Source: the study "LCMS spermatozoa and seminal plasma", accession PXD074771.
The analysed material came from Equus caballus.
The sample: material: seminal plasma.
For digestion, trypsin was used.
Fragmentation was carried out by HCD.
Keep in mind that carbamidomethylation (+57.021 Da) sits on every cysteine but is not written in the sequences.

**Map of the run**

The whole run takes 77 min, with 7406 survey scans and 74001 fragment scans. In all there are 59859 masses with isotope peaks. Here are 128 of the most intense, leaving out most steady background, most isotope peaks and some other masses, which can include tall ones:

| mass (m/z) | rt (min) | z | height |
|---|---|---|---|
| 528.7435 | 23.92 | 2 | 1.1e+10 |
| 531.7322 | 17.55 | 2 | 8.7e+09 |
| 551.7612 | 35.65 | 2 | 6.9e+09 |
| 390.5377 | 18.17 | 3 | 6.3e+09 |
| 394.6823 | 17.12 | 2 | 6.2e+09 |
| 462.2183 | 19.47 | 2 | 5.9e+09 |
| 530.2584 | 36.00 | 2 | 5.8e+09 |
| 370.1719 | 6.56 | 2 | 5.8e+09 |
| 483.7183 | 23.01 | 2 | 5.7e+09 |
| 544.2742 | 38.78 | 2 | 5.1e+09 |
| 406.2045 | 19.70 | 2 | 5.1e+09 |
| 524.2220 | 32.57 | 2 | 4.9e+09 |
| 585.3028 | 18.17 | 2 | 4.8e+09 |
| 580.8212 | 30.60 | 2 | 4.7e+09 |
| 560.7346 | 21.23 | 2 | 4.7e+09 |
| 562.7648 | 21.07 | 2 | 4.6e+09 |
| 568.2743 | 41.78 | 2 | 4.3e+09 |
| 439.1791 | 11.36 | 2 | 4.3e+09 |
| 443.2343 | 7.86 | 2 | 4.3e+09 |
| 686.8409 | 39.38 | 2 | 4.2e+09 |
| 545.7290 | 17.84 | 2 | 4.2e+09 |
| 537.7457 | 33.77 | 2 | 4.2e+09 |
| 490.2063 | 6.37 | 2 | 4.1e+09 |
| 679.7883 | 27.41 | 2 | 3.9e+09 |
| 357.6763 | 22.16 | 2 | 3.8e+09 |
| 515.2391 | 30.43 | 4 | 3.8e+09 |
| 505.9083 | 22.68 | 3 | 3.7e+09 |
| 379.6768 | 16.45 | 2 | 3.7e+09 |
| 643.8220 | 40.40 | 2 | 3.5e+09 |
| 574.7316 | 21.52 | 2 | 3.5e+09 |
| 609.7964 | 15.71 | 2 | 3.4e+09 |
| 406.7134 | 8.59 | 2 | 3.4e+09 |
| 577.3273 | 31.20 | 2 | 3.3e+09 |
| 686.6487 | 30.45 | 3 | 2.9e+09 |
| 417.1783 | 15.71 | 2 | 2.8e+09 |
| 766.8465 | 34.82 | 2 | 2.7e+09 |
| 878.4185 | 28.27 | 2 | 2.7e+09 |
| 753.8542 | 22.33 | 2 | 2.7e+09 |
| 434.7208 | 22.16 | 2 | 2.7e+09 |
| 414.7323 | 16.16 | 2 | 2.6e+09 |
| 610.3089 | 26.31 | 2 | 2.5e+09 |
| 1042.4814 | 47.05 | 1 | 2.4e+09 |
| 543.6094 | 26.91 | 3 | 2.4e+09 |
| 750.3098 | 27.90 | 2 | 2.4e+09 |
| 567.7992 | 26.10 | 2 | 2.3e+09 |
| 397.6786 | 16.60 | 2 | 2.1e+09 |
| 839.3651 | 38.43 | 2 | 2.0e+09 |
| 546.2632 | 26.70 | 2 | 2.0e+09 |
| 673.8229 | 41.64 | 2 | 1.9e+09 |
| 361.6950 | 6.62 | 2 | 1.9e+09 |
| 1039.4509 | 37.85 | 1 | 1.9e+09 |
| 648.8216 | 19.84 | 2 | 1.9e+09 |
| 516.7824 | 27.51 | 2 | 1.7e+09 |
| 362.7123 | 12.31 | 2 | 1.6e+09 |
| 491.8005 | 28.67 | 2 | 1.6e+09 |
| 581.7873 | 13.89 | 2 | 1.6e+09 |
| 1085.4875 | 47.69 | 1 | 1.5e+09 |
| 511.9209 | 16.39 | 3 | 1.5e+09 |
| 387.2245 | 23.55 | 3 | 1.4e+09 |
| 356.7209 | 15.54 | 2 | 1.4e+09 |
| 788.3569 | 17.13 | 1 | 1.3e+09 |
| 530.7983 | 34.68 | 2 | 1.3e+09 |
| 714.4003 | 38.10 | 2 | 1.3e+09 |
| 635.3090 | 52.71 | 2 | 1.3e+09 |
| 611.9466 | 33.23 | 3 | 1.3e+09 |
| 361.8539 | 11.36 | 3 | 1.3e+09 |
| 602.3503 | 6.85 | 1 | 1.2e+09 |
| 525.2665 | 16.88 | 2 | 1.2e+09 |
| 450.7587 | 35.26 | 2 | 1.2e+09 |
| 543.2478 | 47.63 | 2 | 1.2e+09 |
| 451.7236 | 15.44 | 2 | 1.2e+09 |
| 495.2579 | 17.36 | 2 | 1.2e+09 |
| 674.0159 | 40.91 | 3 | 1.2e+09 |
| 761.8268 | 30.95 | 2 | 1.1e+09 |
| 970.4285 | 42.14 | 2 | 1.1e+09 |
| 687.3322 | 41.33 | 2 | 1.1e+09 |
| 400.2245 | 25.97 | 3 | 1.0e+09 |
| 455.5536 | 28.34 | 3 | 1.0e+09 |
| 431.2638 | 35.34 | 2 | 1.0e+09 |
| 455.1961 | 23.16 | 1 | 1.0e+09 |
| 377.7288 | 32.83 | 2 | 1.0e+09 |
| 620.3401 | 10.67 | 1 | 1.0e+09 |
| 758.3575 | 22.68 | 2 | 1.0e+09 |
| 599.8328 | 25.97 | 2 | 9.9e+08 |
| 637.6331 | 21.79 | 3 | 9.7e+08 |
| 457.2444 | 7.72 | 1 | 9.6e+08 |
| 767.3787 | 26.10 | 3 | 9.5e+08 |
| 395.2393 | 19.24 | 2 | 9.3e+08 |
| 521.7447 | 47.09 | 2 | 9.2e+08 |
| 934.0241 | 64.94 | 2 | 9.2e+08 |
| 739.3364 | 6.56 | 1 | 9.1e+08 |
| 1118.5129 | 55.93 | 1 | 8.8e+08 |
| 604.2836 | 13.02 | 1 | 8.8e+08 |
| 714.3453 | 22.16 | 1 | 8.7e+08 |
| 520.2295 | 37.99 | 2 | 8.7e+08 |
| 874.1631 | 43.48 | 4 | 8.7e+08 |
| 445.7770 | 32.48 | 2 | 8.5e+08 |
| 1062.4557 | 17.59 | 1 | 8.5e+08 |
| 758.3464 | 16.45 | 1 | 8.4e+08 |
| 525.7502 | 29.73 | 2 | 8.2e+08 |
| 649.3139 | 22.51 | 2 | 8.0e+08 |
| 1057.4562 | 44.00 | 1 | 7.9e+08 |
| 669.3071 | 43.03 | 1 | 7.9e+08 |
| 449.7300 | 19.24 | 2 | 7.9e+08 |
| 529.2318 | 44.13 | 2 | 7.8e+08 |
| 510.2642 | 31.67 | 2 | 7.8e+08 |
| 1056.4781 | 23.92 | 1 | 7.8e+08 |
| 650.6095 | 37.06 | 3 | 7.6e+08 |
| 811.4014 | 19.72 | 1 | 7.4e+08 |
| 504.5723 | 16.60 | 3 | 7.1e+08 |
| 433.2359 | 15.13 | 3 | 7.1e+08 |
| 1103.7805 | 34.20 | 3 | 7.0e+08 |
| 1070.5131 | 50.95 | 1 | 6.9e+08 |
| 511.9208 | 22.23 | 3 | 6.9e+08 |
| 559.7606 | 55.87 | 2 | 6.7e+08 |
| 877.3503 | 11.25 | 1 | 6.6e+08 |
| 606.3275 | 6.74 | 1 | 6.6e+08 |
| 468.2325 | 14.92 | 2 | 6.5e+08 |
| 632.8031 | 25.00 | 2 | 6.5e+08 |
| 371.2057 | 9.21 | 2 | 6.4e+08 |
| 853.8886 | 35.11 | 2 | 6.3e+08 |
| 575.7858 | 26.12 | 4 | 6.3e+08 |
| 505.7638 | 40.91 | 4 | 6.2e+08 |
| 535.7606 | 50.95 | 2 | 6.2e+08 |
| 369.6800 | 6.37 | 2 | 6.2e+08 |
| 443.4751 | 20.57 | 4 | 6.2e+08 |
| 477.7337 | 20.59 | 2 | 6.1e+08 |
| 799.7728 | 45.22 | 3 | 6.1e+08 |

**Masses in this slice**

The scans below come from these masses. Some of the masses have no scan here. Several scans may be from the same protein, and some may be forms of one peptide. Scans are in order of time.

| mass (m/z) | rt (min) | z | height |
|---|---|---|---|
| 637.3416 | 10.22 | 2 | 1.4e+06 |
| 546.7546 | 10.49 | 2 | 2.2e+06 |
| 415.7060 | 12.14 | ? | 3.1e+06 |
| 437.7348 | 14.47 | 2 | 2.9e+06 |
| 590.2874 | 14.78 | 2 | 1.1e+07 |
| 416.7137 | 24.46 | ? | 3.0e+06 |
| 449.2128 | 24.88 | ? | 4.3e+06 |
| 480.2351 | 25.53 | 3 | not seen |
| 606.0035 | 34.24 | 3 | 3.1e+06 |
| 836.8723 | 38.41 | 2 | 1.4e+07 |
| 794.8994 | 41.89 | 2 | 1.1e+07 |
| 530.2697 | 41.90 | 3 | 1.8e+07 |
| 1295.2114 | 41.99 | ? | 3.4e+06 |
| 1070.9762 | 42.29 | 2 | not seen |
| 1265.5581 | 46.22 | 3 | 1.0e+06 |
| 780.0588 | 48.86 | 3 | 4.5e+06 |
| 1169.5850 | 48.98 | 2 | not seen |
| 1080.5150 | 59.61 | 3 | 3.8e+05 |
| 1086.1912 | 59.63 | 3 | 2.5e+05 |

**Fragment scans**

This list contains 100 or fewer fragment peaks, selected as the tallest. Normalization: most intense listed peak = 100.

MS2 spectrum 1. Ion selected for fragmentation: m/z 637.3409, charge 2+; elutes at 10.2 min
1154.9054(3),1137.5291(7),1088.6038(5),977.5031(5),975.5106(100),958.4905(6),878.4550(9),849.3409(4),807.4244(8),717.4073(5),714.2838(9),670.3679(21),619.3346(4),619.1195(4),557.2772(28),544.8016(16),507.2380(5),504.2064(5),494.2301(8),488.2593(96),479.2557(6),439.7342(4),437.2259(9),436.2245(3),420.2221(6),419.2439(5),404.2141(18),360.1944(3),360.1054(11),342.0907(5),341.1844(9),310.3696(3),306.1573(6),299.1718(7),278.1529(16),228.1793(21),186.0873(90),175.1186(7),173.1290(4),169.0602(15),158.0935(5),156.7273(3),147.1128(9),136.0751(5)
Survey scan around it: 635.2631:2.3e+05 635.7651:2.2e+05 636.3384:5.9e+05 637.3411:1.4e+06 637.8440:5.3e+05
Candidates:
  GQIPAHLHGSTR - 0.99
Marked peaks: 158.0935: a2, 169.0602: b2-NH3, 175.1186: y1, 186.0873: b2, 299.1718: b3, 306.1573: internal-PAH, 404.2141: y7++, 420.2221: y4, 439.7342: y8++, 479.2557: y9-H2O++, 488.2593: y9++, 544.8016: y10++, 557.2772: y5, 670.3679: y6, 717.4073: b7, 807.4244: y7, 878.4550: y8, 958.4905: y9-NH3, 975.5106: y9, 1088.6038: y10

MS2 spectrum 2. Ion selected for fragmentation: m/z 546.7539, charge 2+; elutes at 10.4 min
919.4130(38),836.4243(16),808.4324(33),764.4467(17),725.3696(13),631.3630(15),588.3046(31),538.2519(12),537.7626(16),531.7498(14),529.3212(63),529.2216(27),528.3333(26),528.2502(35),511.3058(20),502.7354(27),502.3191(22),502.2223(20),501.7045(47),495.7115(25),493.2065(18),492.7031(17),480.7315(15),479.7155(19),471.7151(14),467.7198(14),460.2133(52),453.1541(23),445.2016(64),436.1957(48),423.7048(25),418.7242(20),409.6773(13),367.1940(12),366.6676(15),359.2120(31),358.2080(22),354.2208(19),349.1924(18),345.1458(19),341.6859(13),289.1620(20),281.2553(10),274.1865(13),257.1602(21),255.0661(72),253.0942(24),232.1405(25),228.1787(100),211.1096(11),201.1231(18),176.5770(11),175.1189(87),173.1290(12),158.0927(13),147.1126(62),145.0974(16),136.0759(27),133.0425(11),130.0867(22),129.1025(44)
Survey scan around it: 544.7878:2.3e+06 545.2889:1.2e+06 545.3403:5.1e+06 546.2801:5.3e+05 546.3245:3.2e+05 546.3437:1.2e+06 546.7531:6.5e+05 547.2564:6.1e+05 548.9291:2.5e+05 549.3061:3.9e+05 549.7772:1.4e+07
Candidates: no confident match

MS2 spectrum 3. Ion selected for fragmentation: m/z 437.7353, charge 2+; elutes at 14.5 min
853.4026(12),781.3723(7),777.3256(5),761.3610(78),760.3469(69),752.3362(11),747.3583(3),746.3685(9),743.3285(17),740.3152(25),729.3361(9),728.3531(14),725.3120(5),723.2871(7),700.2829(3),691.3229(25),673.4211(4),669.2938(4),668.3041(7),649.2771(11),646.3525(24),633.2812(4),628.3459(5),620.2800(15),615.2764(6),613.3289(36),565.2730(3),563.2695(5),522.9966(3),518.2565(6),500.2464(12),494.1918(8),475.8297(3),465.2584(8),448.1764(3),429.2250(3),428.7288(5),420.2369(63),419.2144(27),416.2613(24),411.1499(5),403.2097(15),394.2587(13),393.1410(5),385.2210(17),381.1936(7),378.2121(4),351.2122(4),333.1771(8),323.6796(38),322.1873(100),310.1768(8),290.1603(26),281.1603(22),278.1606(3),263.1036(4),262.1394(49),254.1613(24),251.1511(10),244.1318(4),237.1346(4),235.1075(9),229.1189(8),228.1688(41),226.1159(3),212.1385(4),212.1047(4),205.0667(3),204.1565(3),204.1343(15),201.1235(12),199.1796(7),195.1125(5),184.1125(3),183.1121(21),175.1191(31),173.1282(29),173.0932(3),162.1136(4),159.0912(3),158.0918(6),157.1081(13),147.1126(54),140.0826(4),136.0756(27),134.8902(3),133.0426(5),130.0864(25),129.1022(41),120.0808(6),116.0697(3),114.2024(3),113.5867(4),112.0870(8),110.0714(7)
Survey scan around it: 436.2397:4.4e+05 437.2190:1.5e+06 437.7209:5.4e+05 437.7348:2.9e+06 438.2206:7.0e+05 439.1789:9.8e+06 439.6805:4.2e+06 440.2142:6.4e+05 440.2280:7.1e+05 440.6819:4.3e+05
Candidates: not identified

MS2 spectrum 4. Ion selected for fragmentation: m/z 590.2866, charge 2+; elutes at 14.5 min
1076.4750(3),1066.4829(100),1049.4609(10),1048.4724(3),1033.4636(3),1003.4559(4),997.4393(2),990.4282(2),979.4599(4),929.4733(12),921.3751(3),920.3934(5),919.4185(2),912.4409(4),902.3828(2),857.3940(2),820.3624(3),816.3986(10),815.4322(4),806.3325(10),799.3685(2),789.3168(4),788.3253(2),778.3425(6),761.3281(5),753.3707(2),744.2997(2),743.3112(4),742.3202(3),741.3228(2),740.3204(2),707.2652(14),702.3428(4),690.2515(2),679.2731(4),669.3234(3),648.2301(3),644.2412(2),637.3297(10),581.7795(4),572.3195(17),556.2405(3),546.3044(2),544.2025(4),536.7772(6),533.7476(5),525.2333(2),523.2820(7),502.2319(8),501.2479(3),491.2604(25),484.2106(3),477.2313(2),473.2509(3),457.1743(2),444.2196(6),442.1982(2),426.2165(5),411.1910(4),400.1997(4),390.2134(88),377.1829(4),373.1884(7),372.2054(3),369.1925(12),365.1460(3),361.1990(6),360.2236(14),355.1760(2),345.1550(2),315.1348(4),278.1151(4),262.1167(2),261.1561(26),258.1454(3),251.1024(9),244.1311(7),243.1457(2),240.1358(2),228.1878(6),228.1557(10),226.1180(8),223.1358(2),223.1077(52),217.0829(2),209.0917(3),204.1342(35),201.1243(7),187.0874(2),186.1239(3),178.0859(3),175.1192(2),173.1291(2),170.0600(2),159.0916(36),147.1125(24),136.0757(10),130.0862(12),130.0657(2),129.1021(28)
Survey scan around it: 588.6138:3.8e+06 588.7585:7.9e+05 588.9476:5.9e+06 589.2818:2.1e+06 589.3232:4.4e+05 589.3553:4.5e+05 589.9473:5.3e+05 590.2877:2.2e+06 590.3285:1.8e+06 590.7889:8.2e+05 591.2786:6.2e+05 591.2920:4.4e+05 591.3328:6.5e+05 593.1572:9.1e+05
Candidates: not identified

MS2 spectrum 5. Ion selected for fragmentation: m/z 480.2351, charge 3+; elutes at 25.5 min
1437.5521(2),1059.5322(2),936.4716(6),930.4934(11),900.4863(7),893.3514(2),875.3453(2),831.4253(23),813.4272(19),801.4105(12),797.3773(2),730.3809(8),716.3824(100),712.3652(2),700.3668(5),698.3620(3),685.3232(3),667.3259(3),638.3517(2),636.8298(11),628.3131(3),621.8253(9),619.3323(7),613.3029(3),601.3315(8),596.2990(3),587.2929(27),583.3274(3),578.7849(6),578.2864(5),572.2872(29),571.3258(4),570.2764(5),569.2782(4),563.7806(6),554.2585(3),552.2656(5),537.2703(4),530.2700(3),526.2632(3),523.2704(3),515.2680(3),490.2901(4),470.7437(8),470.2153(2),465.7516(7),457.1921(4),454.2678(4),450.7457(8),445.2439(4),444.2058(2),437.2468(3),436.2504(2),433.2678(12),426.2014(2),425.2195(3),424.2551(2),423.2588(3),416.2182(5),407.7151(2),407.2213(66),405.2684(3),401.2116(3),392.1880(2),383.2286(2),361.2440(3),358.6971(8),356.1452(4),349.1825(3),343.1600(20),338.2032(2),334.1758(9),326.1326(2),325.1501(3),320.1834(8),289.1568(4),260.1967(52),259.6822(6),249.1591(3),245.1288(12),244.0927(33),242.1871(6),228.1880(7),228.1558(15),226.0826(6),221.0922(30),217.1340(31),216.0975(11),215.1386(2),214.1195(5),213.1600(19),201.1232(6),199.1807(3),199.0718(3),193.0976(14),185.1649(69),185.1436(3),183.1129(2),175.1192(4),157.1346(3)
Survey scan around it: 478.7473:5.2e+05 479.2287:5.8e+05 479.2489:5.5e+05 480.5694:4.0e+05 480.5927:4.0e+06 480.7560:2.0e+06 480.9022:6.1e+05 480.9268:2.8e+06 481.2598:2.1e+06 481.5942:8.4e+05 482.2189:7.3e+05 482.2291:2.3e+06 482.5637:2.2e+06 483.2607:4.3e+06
Candidates: no peptide assigned

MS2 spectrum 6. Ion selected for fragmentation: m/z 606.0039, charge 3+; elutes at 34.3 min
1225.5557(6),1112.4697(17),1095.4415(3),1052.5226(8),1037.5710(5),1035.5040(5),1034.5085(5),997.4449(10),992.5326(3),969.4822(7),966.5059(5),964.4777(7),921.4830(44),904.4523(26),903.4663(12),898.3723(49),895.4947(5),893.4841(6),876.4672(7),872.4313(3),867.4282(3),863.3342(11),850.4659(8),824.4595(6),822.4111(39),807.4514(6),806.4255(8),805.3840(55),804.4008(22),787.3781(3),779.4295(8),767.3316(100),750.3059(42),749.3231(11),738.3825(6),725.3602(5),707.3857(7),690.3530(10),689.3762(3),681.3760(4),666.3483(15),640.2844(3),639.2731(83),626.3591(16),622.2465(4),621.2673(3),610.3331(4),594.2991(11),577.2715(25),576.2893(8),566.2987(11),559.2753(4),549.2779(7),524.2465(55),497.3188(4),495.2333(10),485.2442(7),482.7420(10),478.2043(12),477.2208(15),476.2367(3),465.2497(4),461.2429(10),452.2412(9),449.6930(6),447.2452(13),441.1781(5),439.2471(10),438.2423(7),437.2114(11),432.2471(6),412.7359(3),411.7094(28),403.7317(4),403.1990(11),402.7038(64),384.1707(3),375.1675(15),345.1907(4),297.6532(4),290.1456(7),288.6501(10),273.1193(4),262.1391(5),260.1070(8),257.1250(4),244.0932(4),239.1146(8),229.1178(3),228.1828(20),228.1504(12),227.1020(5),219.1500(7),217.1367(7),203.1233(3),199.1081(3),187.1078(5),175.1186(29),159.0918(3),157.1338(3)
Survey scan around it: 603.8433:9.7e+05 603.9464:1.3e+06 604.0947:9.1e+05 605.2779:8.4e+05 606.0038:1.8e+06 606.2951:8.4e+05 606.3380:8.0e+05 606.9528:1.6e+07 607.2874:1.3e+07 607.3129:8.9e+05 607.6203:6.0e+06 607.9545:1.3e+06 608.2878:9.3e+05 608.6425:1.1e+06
Candidates: unknown
Some peaks fit a peptide that may have been co-isolated: QQTHVLDVMQDSFDR, charge 3, m/z 606.95; its peaks: 175.1186: y1, 257.1250: b2, 290.1456: y2, 437.2114: y3, 495.2333: b4, 524.2465: y4, 594.2991: b5, 639.2731: y5, 707.3857: b6, 767.3316: y6, 822.4111: b7, 898.3723: y7, 921.4830: b8, 997.4449: y8, 1052.5226: b9, 1112.4697: y9, 1225.5557: y10

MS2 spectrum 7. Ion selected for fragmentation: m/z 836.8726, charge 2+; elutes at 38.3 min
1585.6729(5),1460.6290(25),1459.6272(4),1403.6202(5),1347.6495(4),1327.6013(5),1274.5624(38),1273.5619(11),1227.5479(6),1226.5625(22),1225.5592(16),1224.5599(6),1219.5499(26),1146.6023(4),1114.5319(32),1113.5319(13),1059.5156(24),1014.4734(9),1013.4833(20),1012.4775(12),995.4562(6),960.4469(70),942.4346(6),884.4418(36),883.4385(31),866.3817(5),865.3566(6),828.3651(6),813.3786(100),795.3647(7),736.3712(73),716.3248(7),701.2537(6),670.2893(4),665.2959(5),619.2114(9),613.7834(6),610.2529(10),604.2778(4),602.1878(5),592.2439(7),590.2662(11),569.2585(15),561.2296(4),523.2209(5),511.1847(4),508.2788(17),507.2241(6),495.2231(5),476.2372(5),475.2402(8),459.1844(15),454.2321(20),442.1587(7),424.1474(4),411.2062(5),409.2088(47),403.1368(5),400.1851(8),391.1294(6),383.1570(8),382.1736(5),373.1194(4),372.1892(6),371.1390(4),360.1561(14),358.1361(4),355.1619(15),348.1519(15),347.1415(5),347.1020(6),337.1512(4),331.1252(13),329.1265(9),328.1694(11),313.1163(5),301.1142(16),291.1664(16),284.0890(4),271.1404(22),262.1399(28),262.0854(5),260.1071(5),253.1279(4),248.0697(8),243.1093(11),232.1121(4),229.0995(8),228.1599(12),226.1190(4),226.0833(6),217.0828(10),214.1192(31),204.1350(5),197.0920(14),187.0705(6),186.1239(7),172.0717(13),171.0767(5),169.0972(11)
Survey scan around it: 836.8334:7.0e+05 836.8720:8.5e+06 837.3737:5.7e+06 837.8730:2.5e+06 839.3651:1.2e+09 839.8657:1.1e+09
Candidates:
  VNGECTEFPMVFDK - 0.99
Marked peaks: 186.1239: a2, 197.0920: b2-NH3, 214.1192: b2, 253.1279: b3-H2O, 262.1399: y2, 271.1404: b3, 301.1142: internal-NGE, 328.1694: internal-PMV, 347.1020: internal-GEC, 372.1892: a4, 373.1194: internal-ECT-H2O, 382.1736: b4-H2O, 383.1570: b4-NH3, 391.1294: internal-ECT, 400.1851: b4, 409.2088: y3, 475.2402: internal-FPMV, 508.2788: y4, 590.2662: internal-PMVFD, 736.3712: y6, 828.3651: prec-NH3++, 883.4385: y7, 995.4562: y8-NH3, 1012.4775: y8, 1113.5319: y9, 1273.5619: y10, 1459.6272: y12

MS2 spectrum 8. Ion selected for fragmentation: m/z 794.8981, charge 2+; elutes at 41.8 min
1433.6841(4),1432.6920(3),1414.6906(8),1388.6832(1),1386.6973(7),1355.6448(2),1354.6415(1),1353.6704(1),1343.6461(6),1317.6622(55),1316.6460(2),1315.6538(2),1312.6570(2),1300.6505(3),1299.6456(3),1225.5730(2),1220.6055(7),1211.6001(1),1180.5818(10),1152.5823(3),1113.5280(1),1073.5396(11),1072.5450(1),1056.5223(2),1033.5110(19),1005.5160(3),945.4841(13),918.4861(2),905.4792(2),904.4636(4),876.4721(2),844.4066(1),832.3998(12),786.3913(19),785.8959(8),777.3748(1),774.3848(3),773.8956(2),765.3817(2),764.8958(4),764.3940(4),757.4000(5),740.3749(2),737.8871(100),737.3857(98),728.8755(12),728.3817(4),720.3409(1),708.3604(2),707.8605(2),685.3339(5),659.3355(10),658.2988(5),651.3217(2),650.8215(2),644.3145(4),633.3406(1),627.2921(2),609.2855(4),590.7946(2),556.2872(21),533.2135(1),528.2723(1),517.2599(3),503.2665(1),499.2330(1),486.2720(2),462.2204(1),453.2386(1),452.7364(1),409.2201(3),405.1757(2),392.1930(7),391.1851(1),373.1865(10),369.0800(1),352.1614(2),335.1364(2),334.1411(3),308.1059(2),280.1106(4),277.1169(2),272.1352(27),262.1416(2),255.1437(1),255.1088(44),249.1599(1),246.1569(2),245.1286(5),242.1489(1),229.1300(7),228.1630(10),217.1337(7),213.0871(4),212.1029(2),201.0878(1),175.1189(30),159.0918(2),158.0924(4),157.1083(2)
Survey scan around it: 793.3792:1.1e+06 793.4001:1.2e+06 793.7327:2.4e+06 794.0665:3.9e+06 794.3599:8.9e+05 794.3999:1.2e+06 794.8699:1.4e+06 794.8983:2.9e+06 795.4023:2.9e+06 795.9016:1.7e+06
Candidates:
  DRPFQLFEFYAR - 0.99
Marked peaks: 157.1083: y1-H2O, 158.0924: y1-NH3, 175.1189: y1, 217.1337: internal-PF-CO, 229.1300: y2-NH3, 242.1489: internal-QL, 245.1286: internal-PF, 246.1569: y2, 255.1088: b2-NH3, 272.1352: b2, 277.1169: internal-FE, 352.1614: b3-NH3, 373.1865: internal-PFQ, 392.1930: y3-NH3, 409.2201: y3, 452.7364: b7++, 453.2386: b7++ M+1, 486.2720: internal-PFQL, 499.2330: b4-NH3, 517.2599: b8++, 528.2723: y8-H2O++, 556.2872: y4, 590.7946: b9++, 627.2921: b5-NH3, 633.3406: internal-PFQLF, 644.3145: b5, 650.8215: y10-NH3++, 651.3217: y10-NH3++ M+1, 659.3355: y10++, 685.3339: y5, 728.3817: y11-H2O++, 728.8755: y11-NH3++, 737.3857: y11++, 737.8871: y11++ M+1, 740.3749: b6-NH3, 757.4000: b6, 785.8959: prec-H2O++, 786.3913: prec-NH3++, 832.3998: y6, 876.4721: a7, 904.4636: b7, 945.4841: y7, 1005.5160: a8, 1033.5110: b8, 1056.5223: y8-NH3, 1073.5396: y8, 1152.5823: a9, 1180.5818: b9, 1220.6055: y9, 1299.6456: y10-H2O, 1300.6505: y10-NH3, 1315.6538: a10, 1316.6460: a10 M+1, 1317.6622: y10, 1343.6461: b10, 1414.6906: b11

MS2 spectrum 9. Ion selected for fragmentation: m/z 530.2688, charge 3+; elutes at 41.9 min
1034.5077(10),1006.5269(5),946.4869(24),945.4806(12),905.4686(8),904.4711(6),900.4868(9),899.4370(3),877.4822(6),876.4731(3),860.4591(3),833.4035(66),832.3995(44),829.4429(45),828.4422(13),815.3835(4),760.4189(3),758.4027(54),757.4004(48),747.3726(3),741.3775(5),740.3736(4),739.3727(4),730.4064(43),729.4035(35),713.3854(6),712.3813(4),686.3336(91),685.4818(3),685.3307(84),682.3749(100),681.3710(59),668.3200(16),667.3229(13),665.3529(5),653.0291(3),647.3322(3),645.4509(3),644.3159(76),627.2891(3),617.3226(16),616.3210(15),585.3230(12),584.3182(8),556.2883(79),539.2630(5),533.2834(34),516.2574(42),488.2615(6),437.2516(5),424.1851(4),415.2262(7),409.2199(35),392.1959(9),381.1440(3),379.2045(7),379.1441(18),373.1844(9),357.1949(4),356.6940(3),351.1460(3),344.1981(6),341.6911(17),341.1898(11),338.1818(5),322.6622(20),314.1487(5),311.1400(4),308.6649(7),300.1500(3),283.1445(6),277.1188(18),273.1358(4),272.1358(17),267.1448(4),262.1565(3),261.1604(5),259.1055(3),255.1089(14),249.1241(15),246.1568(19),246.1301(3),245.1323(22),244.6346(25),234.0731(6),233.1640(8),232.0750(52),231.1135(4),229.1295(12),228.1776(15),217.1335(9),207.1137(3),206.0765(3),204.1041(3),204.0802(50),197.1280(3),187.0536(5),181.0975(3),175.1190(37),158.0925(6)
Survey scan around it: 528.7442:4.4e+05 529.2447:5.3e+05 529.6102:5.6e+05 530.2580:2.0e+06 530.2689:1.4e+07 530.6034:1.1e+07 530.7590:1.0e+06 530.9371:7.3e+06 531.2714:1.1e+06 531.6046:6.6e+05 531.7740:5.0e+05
The same neutral mass as scan 8, in a different charge state and at about the same time. Shared peaks include scan 8's b7, y1, y2, y3, y4, y5, y6 and y7.
Candidates:
  DRPFQLFEFYAR - 0.99
Marked peaks: 158.0925: y1-NH3, 175.1190: y1, 229.1295: y2-NH3, 246.1568: y2, 255.1089: b2-NH3, 272.1358: b2, 314.1487: b5-NH3++, 322.6622: b5++, 341.1898: a3, 373.1844: internal-PFQ, 379.2045: b6++, 392.1959: y3-NH3, 409.2199: y3, 424.1851: internal-FEF, 488.2615: a4, 516.2574: b4, 539.2630: y4-NH3, 556.2883: y4, 616.3210: a5, 627.2891: b5-NH3, 644.3159: b5, 667.3229: y5-H2O, 685.3307: y5, 729.4035: a6, 740.3736: b6-NH3, 757.4004: b6, 832.3995: y6, 876.4731: a7, 904.4711: b7, 945.4806: y7
Probably mixed in: CAFPFVYR, charge 2, m/z 530.26; its peaks: 232.0750: b2, 338.1818: y2, 379.1441: b3, 437.2516: y3, 584.3182: y4, 681.3710: y5, 828.4422: y6

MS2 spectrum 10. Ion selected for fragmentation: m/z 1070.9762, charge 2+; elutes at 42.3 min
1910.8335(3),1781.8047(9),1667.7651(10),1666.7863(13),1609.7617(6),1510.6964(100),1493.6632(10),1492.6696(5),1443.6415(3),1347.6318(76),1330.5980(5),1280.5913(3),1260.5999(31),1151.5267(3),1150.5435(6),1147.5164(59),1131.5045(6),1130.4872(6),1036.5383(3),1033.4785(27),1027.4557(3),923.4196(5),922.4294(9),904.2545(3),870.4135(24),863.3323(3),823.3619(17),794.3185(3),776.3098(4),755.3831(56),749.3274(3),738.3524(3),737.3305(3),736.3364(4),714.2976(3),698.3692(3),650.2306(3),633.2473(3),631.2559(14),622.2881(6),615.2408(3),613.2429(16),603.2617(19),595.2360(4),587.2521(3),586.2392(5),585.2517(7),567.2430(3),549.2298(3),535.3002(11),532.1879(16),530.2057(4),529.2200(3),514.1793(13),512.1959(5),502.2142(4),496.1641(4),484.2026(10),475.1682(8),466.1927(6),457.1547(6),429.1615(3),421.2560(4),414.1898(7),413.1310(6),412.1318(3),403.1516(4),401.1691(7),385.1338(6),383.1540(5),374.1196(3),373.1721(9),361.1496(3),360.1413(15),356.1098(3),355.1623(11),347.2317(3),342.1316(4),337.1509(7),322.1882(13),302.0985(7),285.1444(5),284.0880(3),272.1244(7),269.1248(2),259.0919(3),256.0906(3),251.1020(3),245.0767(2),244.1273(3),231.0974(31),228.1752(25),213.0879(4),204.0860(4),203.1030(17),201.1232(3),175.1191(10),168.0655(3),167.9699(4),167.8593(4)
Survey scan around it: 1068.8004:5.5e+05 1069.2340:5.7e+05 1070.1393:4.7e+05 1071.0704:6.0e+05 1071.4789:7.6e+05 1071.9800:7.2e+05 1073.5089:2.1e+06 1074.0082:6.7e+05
Candidates:
  TEEDGVYSLNYDGYNVFR - 0.99
Marked peaks: 175.1191: y1, 201.1232: internal-SL, 203.1030: a2, 213.0879: b2-H2O, 231.0974: b2, 245.0767: internal-ED, 251.1020: internal-YS, 259.0919: internal-EE, 272.1244: internal-DGV, 284.0880: internal-EDG-H2O, 302.0985: internal-EDG, 322.1882: y2, 342.1316: b3-H2O, 356.1098: internal-EED-H2O, 360.1413: b3, 374.1196: internal-EED, 401.1691: internal-EDGV, 421.2560: y3, 457.1547: b4-H2O, 475.1682: b4, 514.1793: b5-H2O, 532.1879: b5, 535.3002: y4, 603.2617: a6, 613.2429: b6-H2O, 622.2881: y10-NH3++, 631.2559: b6, 698.3692: y5, 738.3524: y6-NH3, 755.3831: y6, 776.3098: b7-H2O, 794.3185: b7, 863.3323: b8-H2O, 870.4135: y7, 1033.4785: y8, 1130.4872: y9-NH3, 1147.5164: y9, 1260.5999: y10, 1330.5980: y11-NH3, 1347.6318: y11, 1492.6696: y12-H2O, 1493.6632: y12-NH3, 1510.6964: y12, 1609.7617: y13, 1666.7863: y14, 1781.8047: y15

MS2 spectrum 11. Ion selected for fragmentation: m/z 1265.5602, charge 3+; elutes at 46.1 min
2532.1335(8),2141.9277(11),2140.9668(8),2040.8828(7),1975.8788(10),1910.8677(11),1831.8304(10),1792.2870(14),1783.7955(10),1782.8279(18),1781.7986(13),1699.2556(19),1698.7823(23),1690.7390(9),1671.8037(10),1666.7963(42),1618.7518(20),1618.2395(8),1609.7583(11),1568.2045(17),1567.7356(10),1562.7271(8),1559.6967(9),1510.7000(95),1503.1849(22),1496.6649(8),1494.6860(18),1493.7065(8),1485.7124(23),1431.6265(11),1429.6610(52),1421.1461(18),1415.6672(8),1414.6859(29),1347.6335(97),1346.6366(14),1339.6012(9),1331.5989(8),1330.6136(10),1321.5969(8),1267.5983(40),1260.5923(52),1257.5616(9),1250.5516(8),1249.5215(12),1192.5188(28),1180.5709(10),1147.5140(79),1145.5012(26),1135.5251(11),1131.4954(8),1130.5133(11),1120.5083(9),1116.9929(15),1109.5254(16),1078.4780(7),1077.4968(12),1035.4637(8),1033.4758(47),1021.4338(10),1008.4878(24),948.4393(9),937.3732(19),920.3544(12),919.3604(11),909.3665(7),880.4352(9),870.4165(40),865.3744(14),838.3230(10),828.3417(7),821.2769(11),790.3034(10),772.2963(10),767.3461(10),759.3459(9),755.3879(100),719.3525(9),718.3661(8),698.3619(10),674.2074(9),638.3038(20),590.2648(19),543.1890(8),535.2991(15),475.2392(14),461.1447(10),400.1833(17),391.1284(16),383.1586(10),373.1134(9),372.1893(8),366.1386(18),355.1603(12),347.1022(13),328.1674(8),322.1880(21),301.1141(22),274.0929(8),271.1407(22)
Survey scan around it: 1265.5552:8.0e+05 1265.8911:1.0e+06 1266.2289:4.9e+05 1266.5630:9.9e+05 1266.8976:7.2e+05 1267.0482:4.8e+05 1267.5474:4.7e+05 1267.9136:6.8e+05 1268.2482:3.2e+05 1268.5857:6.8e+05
Against scan 10, the neutral mass is about 1653.72 Da heavier. Recurring here: that scan's y8, y9, y10, y11, y12, y13, y14 and y15.
Candidates:
  VNGECTEFPMVFDKTEEDGVYSLNYDGYNVFR - 0.98
Marked peaks: 271.1407: b3, 301.1141: internal-NGE, 322.1880: y2, 328.1674: internal-PMV, 347.1022: internal-GEC, 372.1893: a4, 383.1586: b4-NH3, 391.1284: internal-ECT, 400.1833: b4, 461.1447: internal-NGEC, 475.2392: internal-FPMV, 535.2991: y4, 543.1890: b5-NH3, 590.2648: internal-PMVFD, 698.3619: y5, 755.3879: y6, 772.2963: b7-H2O, 790.3034: b7, 870.4165: y7, 919.3604: b8-H2O, 920.3544: b8-NH3, 937.3732: b8, 1033.4758: y8, 1147.5140: y9, 1192.5188: y20++, 1257.5616: y21-NH3++, 1260.5923: y10, 1330.6136: y11-NH3, 1347.6335: y11, 1421.1461: y24-NH3++, 1429.6610: y24++, 1494.6860: y25-NH3++, 1503.1849: y25++, 1510.7000: y12, 1567.7356: y26++, 1609.7583: y13, 1618.2395: y27++, 1618.7518: y27++ M+1, 1666.7963: y14, 1781.7986: y15, 1910.8677: y16, 2140.9668: y18
Probably mixed in: NQGPCGSCWAFSATGALEGQMFR, charge 2, m/z 1266.54; its peaks: 880.4352: y7, 1008.4878: y9, 1414.6859: y13, 1485.7124: y14, 1671.8037: y15, 1831.8304: y16, 1975.8788: y18

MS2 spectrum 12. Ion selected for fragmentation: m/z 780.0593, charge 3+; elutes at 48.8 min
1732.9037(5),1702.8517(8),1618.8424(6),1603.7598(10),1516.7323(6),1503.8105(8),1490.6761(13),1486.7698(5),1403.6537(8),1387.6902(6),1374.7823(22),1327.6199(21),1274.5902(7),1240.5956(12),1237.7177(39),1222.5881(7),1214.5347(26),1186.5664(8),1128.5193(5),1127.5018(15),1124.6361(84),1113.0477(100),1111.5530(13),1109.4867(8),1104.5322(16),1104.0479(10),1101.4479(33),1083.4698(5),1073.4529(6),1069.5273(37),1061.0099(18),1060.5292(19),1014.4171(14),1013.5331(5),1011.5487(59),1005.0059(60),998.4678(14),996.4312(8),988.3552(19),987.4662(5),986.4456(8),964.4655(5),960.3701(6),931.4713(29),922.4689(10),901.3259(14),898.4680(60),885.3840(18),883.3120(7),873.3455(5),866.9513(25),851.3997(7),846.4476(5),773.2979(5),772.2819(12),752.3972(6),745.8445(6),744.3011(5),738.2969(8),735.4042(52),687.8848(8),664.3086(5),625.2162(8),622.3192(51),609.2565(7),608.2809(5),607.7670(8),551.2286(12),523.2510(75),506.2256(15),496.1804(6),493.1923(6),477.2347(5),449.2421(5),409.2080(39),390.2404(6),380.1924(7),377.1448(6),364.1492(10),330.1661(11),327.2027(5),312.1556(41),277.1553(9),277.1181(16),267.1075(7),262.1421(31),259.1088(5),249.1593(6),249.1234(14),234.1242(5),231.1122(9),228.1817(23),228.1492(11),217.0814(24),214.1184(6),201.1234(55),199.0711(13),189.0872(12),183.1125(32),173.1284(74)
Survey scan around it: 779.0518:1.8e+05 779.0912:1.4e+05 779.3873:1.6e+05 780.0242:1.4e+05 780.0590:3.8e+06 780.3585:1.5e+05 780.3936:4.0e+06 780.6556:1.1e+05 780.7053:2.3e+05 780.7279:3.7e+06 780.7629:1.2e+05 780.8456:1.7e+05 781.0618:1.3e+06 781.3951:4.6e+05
Candidates:
  ISEFENDEHIILYLVNFDK - 0.99
Marked peaks: 173.1284: a2, 183.1125: b2-H2O, 189.0872: internal-SE-CO, 199.0711: internal-SE-H2O, 201.1234: b2, 214.1184: internal-VN, 217.0814: internal-SE, 249.1234: internal-EF-CO, 249.1593: internal-LY-CO, 259.1088: internal-EF-H2O, 262.1421: y2, 267.1075: internal-EH, 277.1181: internal-EF, 277.1553: internal-LY, 312.1556: b3-H2O, 327.2027: internal-LVN, 330.1661: b3, 364.1492: internal-SEF, 377.1448: internal-NFD, 380.1924: internal-EHI, 390.2404: internal-ILY, 409.2080: y3, 449.2421: a4, 477.2347: b4, 493.1923: internal-SEFE, 496.1804: internal-NDEH, 506.2256: y4-NH3, 523.2510: y4, 551.2286: b9++, 607.7670: b10++, 622.3192: y5, 664.3086: b11++, 735.4042: y6, 866.9513: y14++, 898.4680: y7, 922.4689: y15-H2O++, 931.4713: y15++, 1005.0059: y16++, 1011.5487: y8, 1060.5292: y17-H2O++, 1061.0099: y17-NH3++, 1069.5273: y17++, 1073.4529: a9, 1101.4479: b9, 1104.5322: y18-NH3++, 1113.0477: y18++, 1124.6361: y9, 1214.5347: b10, 1237.7177: y10, 1327.6199: b11, 1374.7823: y11, 1503.8105: y12, 1603.7598: b13, 1618.8424: y13, 1732.9037: y14

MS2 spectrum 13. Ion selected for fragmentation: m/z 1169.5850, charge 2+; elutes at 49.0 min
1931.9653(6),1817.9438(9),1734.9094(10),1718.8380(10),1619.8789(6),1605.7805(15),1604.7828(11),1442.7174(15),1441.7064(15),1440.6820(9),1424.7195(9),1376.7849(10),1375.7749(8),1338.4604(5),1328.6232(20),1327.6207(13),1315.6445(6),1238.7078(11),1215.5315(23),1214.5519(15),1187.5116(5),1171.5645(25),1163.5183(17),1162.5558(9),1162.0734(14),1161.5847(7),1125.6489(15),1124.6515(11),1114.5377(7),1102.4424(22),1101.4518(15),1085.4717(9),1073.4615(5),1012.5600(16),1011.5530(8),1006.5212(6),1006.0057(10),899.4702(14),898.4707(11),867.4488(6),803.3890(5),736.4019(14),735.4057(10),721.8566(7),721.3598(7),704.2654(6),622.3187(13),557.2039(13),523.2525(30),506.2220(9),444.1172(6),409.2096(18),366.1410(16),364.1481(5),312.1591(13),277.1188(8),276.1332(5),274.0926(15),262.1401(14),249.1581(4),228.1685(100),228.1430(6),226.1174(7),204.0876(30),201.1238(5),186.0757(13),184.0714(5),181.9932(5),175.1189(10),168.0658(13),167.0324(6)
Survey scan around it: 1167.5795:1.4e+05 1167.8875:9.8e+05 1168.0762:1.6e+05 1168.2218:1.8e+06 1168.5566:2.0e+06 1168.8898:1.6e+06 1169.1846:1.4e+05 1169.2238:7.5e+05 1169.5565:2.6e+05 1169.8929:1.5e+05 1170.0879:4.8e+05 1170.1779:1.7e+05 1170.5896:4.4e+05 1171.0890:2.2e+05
Same neutral mass as scan 12, in a different charge state and at about the same time. Shared peaks include that scan's b11, y2, y3, y4, y5, y6, y7 and y8.
Candidates:
  ISEFENDEHIILYLVNFDK - 0.99
Marked peaks: 201.1238: b2, 262.1401: y2, 312.1591: b3-H2O, 409.2096: y3, 506.2220: y4-NH3, 523.2525: y4, 622.3187: y5, 735.4057: y6, 898.4707: y7, 1011.5530: y8, 1073.4615: a9, 1101.4518: b9, 1327.6207: b11, 1328.6232: b11 M+1

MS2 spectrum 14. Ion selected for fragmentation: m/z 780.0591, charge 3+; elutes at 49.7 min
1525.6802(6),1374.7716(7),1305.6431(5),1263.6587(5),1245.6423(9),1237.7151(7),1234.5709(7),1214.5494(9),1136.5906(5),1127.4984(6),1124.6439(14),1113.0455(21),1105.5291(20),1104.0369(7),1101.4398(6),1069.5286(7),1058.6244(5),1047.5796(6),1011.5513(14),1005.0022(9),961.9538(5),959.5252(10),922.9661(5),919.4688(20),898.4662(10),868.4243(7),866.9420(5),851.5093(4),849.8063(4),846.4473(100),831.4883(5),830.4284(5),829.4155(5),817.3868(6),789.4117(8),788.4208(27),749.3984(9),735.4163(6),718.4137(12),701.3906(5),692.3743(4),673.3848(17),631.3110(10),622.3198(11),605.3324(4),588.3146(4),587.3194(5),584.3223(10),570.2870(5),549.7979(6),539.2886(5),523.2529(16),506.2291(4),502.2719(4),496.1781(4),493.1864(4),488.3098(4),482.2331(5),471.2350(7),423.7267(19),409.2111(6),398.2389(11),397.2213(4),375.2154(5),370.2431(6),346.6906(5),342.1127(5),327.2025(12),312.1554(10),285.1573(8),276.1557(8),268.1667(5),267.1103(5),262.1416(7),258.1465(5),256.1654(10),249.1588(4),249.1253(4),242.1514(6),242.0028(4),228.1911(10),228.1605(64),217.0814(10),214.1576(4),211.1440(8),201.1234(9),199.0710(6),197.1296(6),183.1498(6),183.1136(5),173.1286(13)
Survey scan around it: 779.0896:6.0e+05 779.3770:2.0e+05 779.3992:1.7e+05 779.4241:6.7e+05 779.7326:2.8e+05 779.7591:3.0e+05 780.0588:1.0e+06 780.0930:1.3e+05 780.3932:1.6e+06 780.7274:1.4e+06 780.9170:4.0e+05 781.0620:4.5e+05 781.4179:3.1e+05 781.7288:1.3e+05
Same neutral mass as scan 13, at another charge. Shared peaks include scan 13's b9, y2, y3, y4, y5, y6, y7 and y8.
Candidates:
  ISEFENDEHIILYLVNFDK - 0.99
Marked peaks: 173.1286: a2, 183.1136: b2-H2O, 201.1234: b2, 262.1416: y2, 312.1554: b3-H2O, 327.2025: internal-LVN, 409.2111: y3, 496.1781: internal-NDEH, 506.2291: y4-NH3, 523.2529: y4, 622.3198: y5, 735.4163: y6, 866.9420: y14++, 898.4662: y7, 922.9661: y15-NH3++, 1005.0022: y16++, 1011.5513: y8, 1069.5286: y17++, 1101.4398: b9, 1104.0369: y18-H2O++, 1113.0455: y18++, 1124.6439: y9, 1214.5494: b10, 1237.7151: y10, 1374.7716: y11

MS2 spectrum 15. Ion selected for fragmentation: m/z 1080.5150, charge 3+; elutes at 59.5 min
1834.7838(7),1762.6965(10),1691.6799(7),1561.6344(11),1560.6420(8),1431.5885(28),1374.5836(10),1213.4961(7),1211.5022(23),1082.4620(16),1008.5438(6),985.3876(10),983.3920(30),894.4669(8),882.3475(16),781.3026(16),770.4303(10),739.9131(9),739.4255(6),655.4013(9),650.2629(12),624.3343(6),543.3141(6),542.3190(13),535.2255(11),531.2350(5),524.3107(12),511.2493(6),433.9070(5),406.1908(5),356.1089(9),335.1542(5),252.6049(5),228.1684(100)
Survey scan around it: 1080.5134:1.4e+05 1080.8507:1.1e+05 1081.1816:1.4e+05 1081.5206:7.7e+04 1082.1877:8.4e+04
Candidates:
  VVITEIDPINALQAAMEGYEVTTMDEACR - 0.99
Marked peaks: 335.1542: y2, 406.1908: y3, 524.3107: b5-H2O, 535.2255: y4, 542.3190: b5, 650.2629: y5, 655.4013: b6, 770.4303: b7, 781.3026: y6, 882.3475: y7, 983.3920: y8, 1082.4620: y9, 1211.5022: y10, 1374.5836: y11, 1431.5885: y12, 1560.6420: y13, 1561.6344: y13 M+1, 1691.6799: y14, 1762.6965: y15

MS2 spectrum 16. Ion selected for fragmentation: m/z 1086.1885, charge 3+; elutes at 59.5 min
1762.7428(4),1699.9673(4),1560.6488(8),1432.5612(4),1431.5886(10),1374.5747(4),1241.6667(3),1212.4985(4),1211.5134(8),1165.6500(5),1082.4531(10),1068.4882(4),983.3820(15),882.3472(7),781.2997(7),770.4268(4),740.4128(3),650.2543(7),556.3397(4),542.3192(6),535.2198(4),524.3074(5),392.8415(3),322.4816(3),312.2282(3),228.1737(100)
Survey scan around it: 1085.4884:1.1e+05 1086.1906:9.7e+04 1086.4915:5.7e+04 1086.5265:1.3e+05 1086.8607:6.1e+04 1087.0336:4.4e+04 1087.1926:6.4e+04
Candidates:
  VVITEIDPINALQAAM(+15.99)EGYEVTTMDEACR with an M+1 precursor - 0.90
Marked peaks: 312.2282: b3, 524.3074: b5-H2O, 535.2198: y4, 542.3192: b5, 650.2543: y5, 770.4268: b7, 781.2997: y6, 882.3472: y7, 983.3820: y8, 1082.4531: y9, 1165.6500: b11, 1211.5134: y10, 1374.5747: y11, 1431.5886: y12, 1560.6488: y13

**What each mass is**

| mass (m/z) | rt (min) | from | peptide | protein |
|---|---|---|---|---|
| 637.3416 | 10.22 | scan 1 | GQIPAHLHGSTR | ENTPD3 |
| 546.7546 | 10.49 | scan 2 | unknown | - |
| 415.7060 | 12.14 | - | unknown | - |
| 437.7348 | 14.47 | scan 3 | unknown | - |
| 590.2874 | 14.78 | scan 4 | unknown | - |
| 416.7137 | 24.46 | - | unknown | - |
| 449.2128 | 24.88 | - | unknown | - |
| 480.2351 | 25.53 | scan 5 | unknown | - |
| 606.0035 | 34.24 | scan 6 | unknown | - |
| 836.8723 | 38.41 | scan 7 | VNGECTEFPMVFDK | Major allergen Equ c 1 (Q95182) |
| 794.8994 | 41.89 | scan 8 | DRPFQLFEFYAR | Major allergen Equ c 1 (Q95182) |
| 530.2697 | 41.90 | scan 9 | DRPFQLFEFYAR | Major allergen Equ c 1 (Q95182) |
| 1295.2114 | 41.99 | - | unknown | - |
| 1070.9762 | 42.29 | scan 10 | TEEDGVYSLNYDGYNVFR | Major allergen Equ c 1 (Q95182) |
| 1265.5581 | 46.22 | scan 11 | VNGECTEFPMVFDKTEEDGVYSLNYDGYNVFR | Major allergen Equ c 1 (Q95182) |
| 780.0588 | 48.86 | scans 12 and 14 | ISEFENDEHIILYLVNFDK | Major allergen Equ c 1 (Q95182) |
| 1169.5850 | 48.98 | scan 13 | ISEFENDEHIILYLVNFDK | Major allergen Equ c 1 (Q95182) |
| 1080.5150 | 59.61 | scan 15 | VVITEIDPINALQAAMEGYEVTTMDEACR | adenosylhomocysteinase (A0A3Q2HUY8) |
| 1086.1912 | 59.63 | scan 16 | VVITEIDPINALQAAM(+15.99)EGYEVTTMDEACR with an M+1 precursor | adenosylhomocysteinase (A0A3Q2HUY8) |

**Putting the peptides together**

- Scans 7, 8, 9, 10, 11, 12, 13 and 14: 5 peptides of Major allergen Equ c 1 (Q95182). These scans cover residues 79-141 of its 187 residues.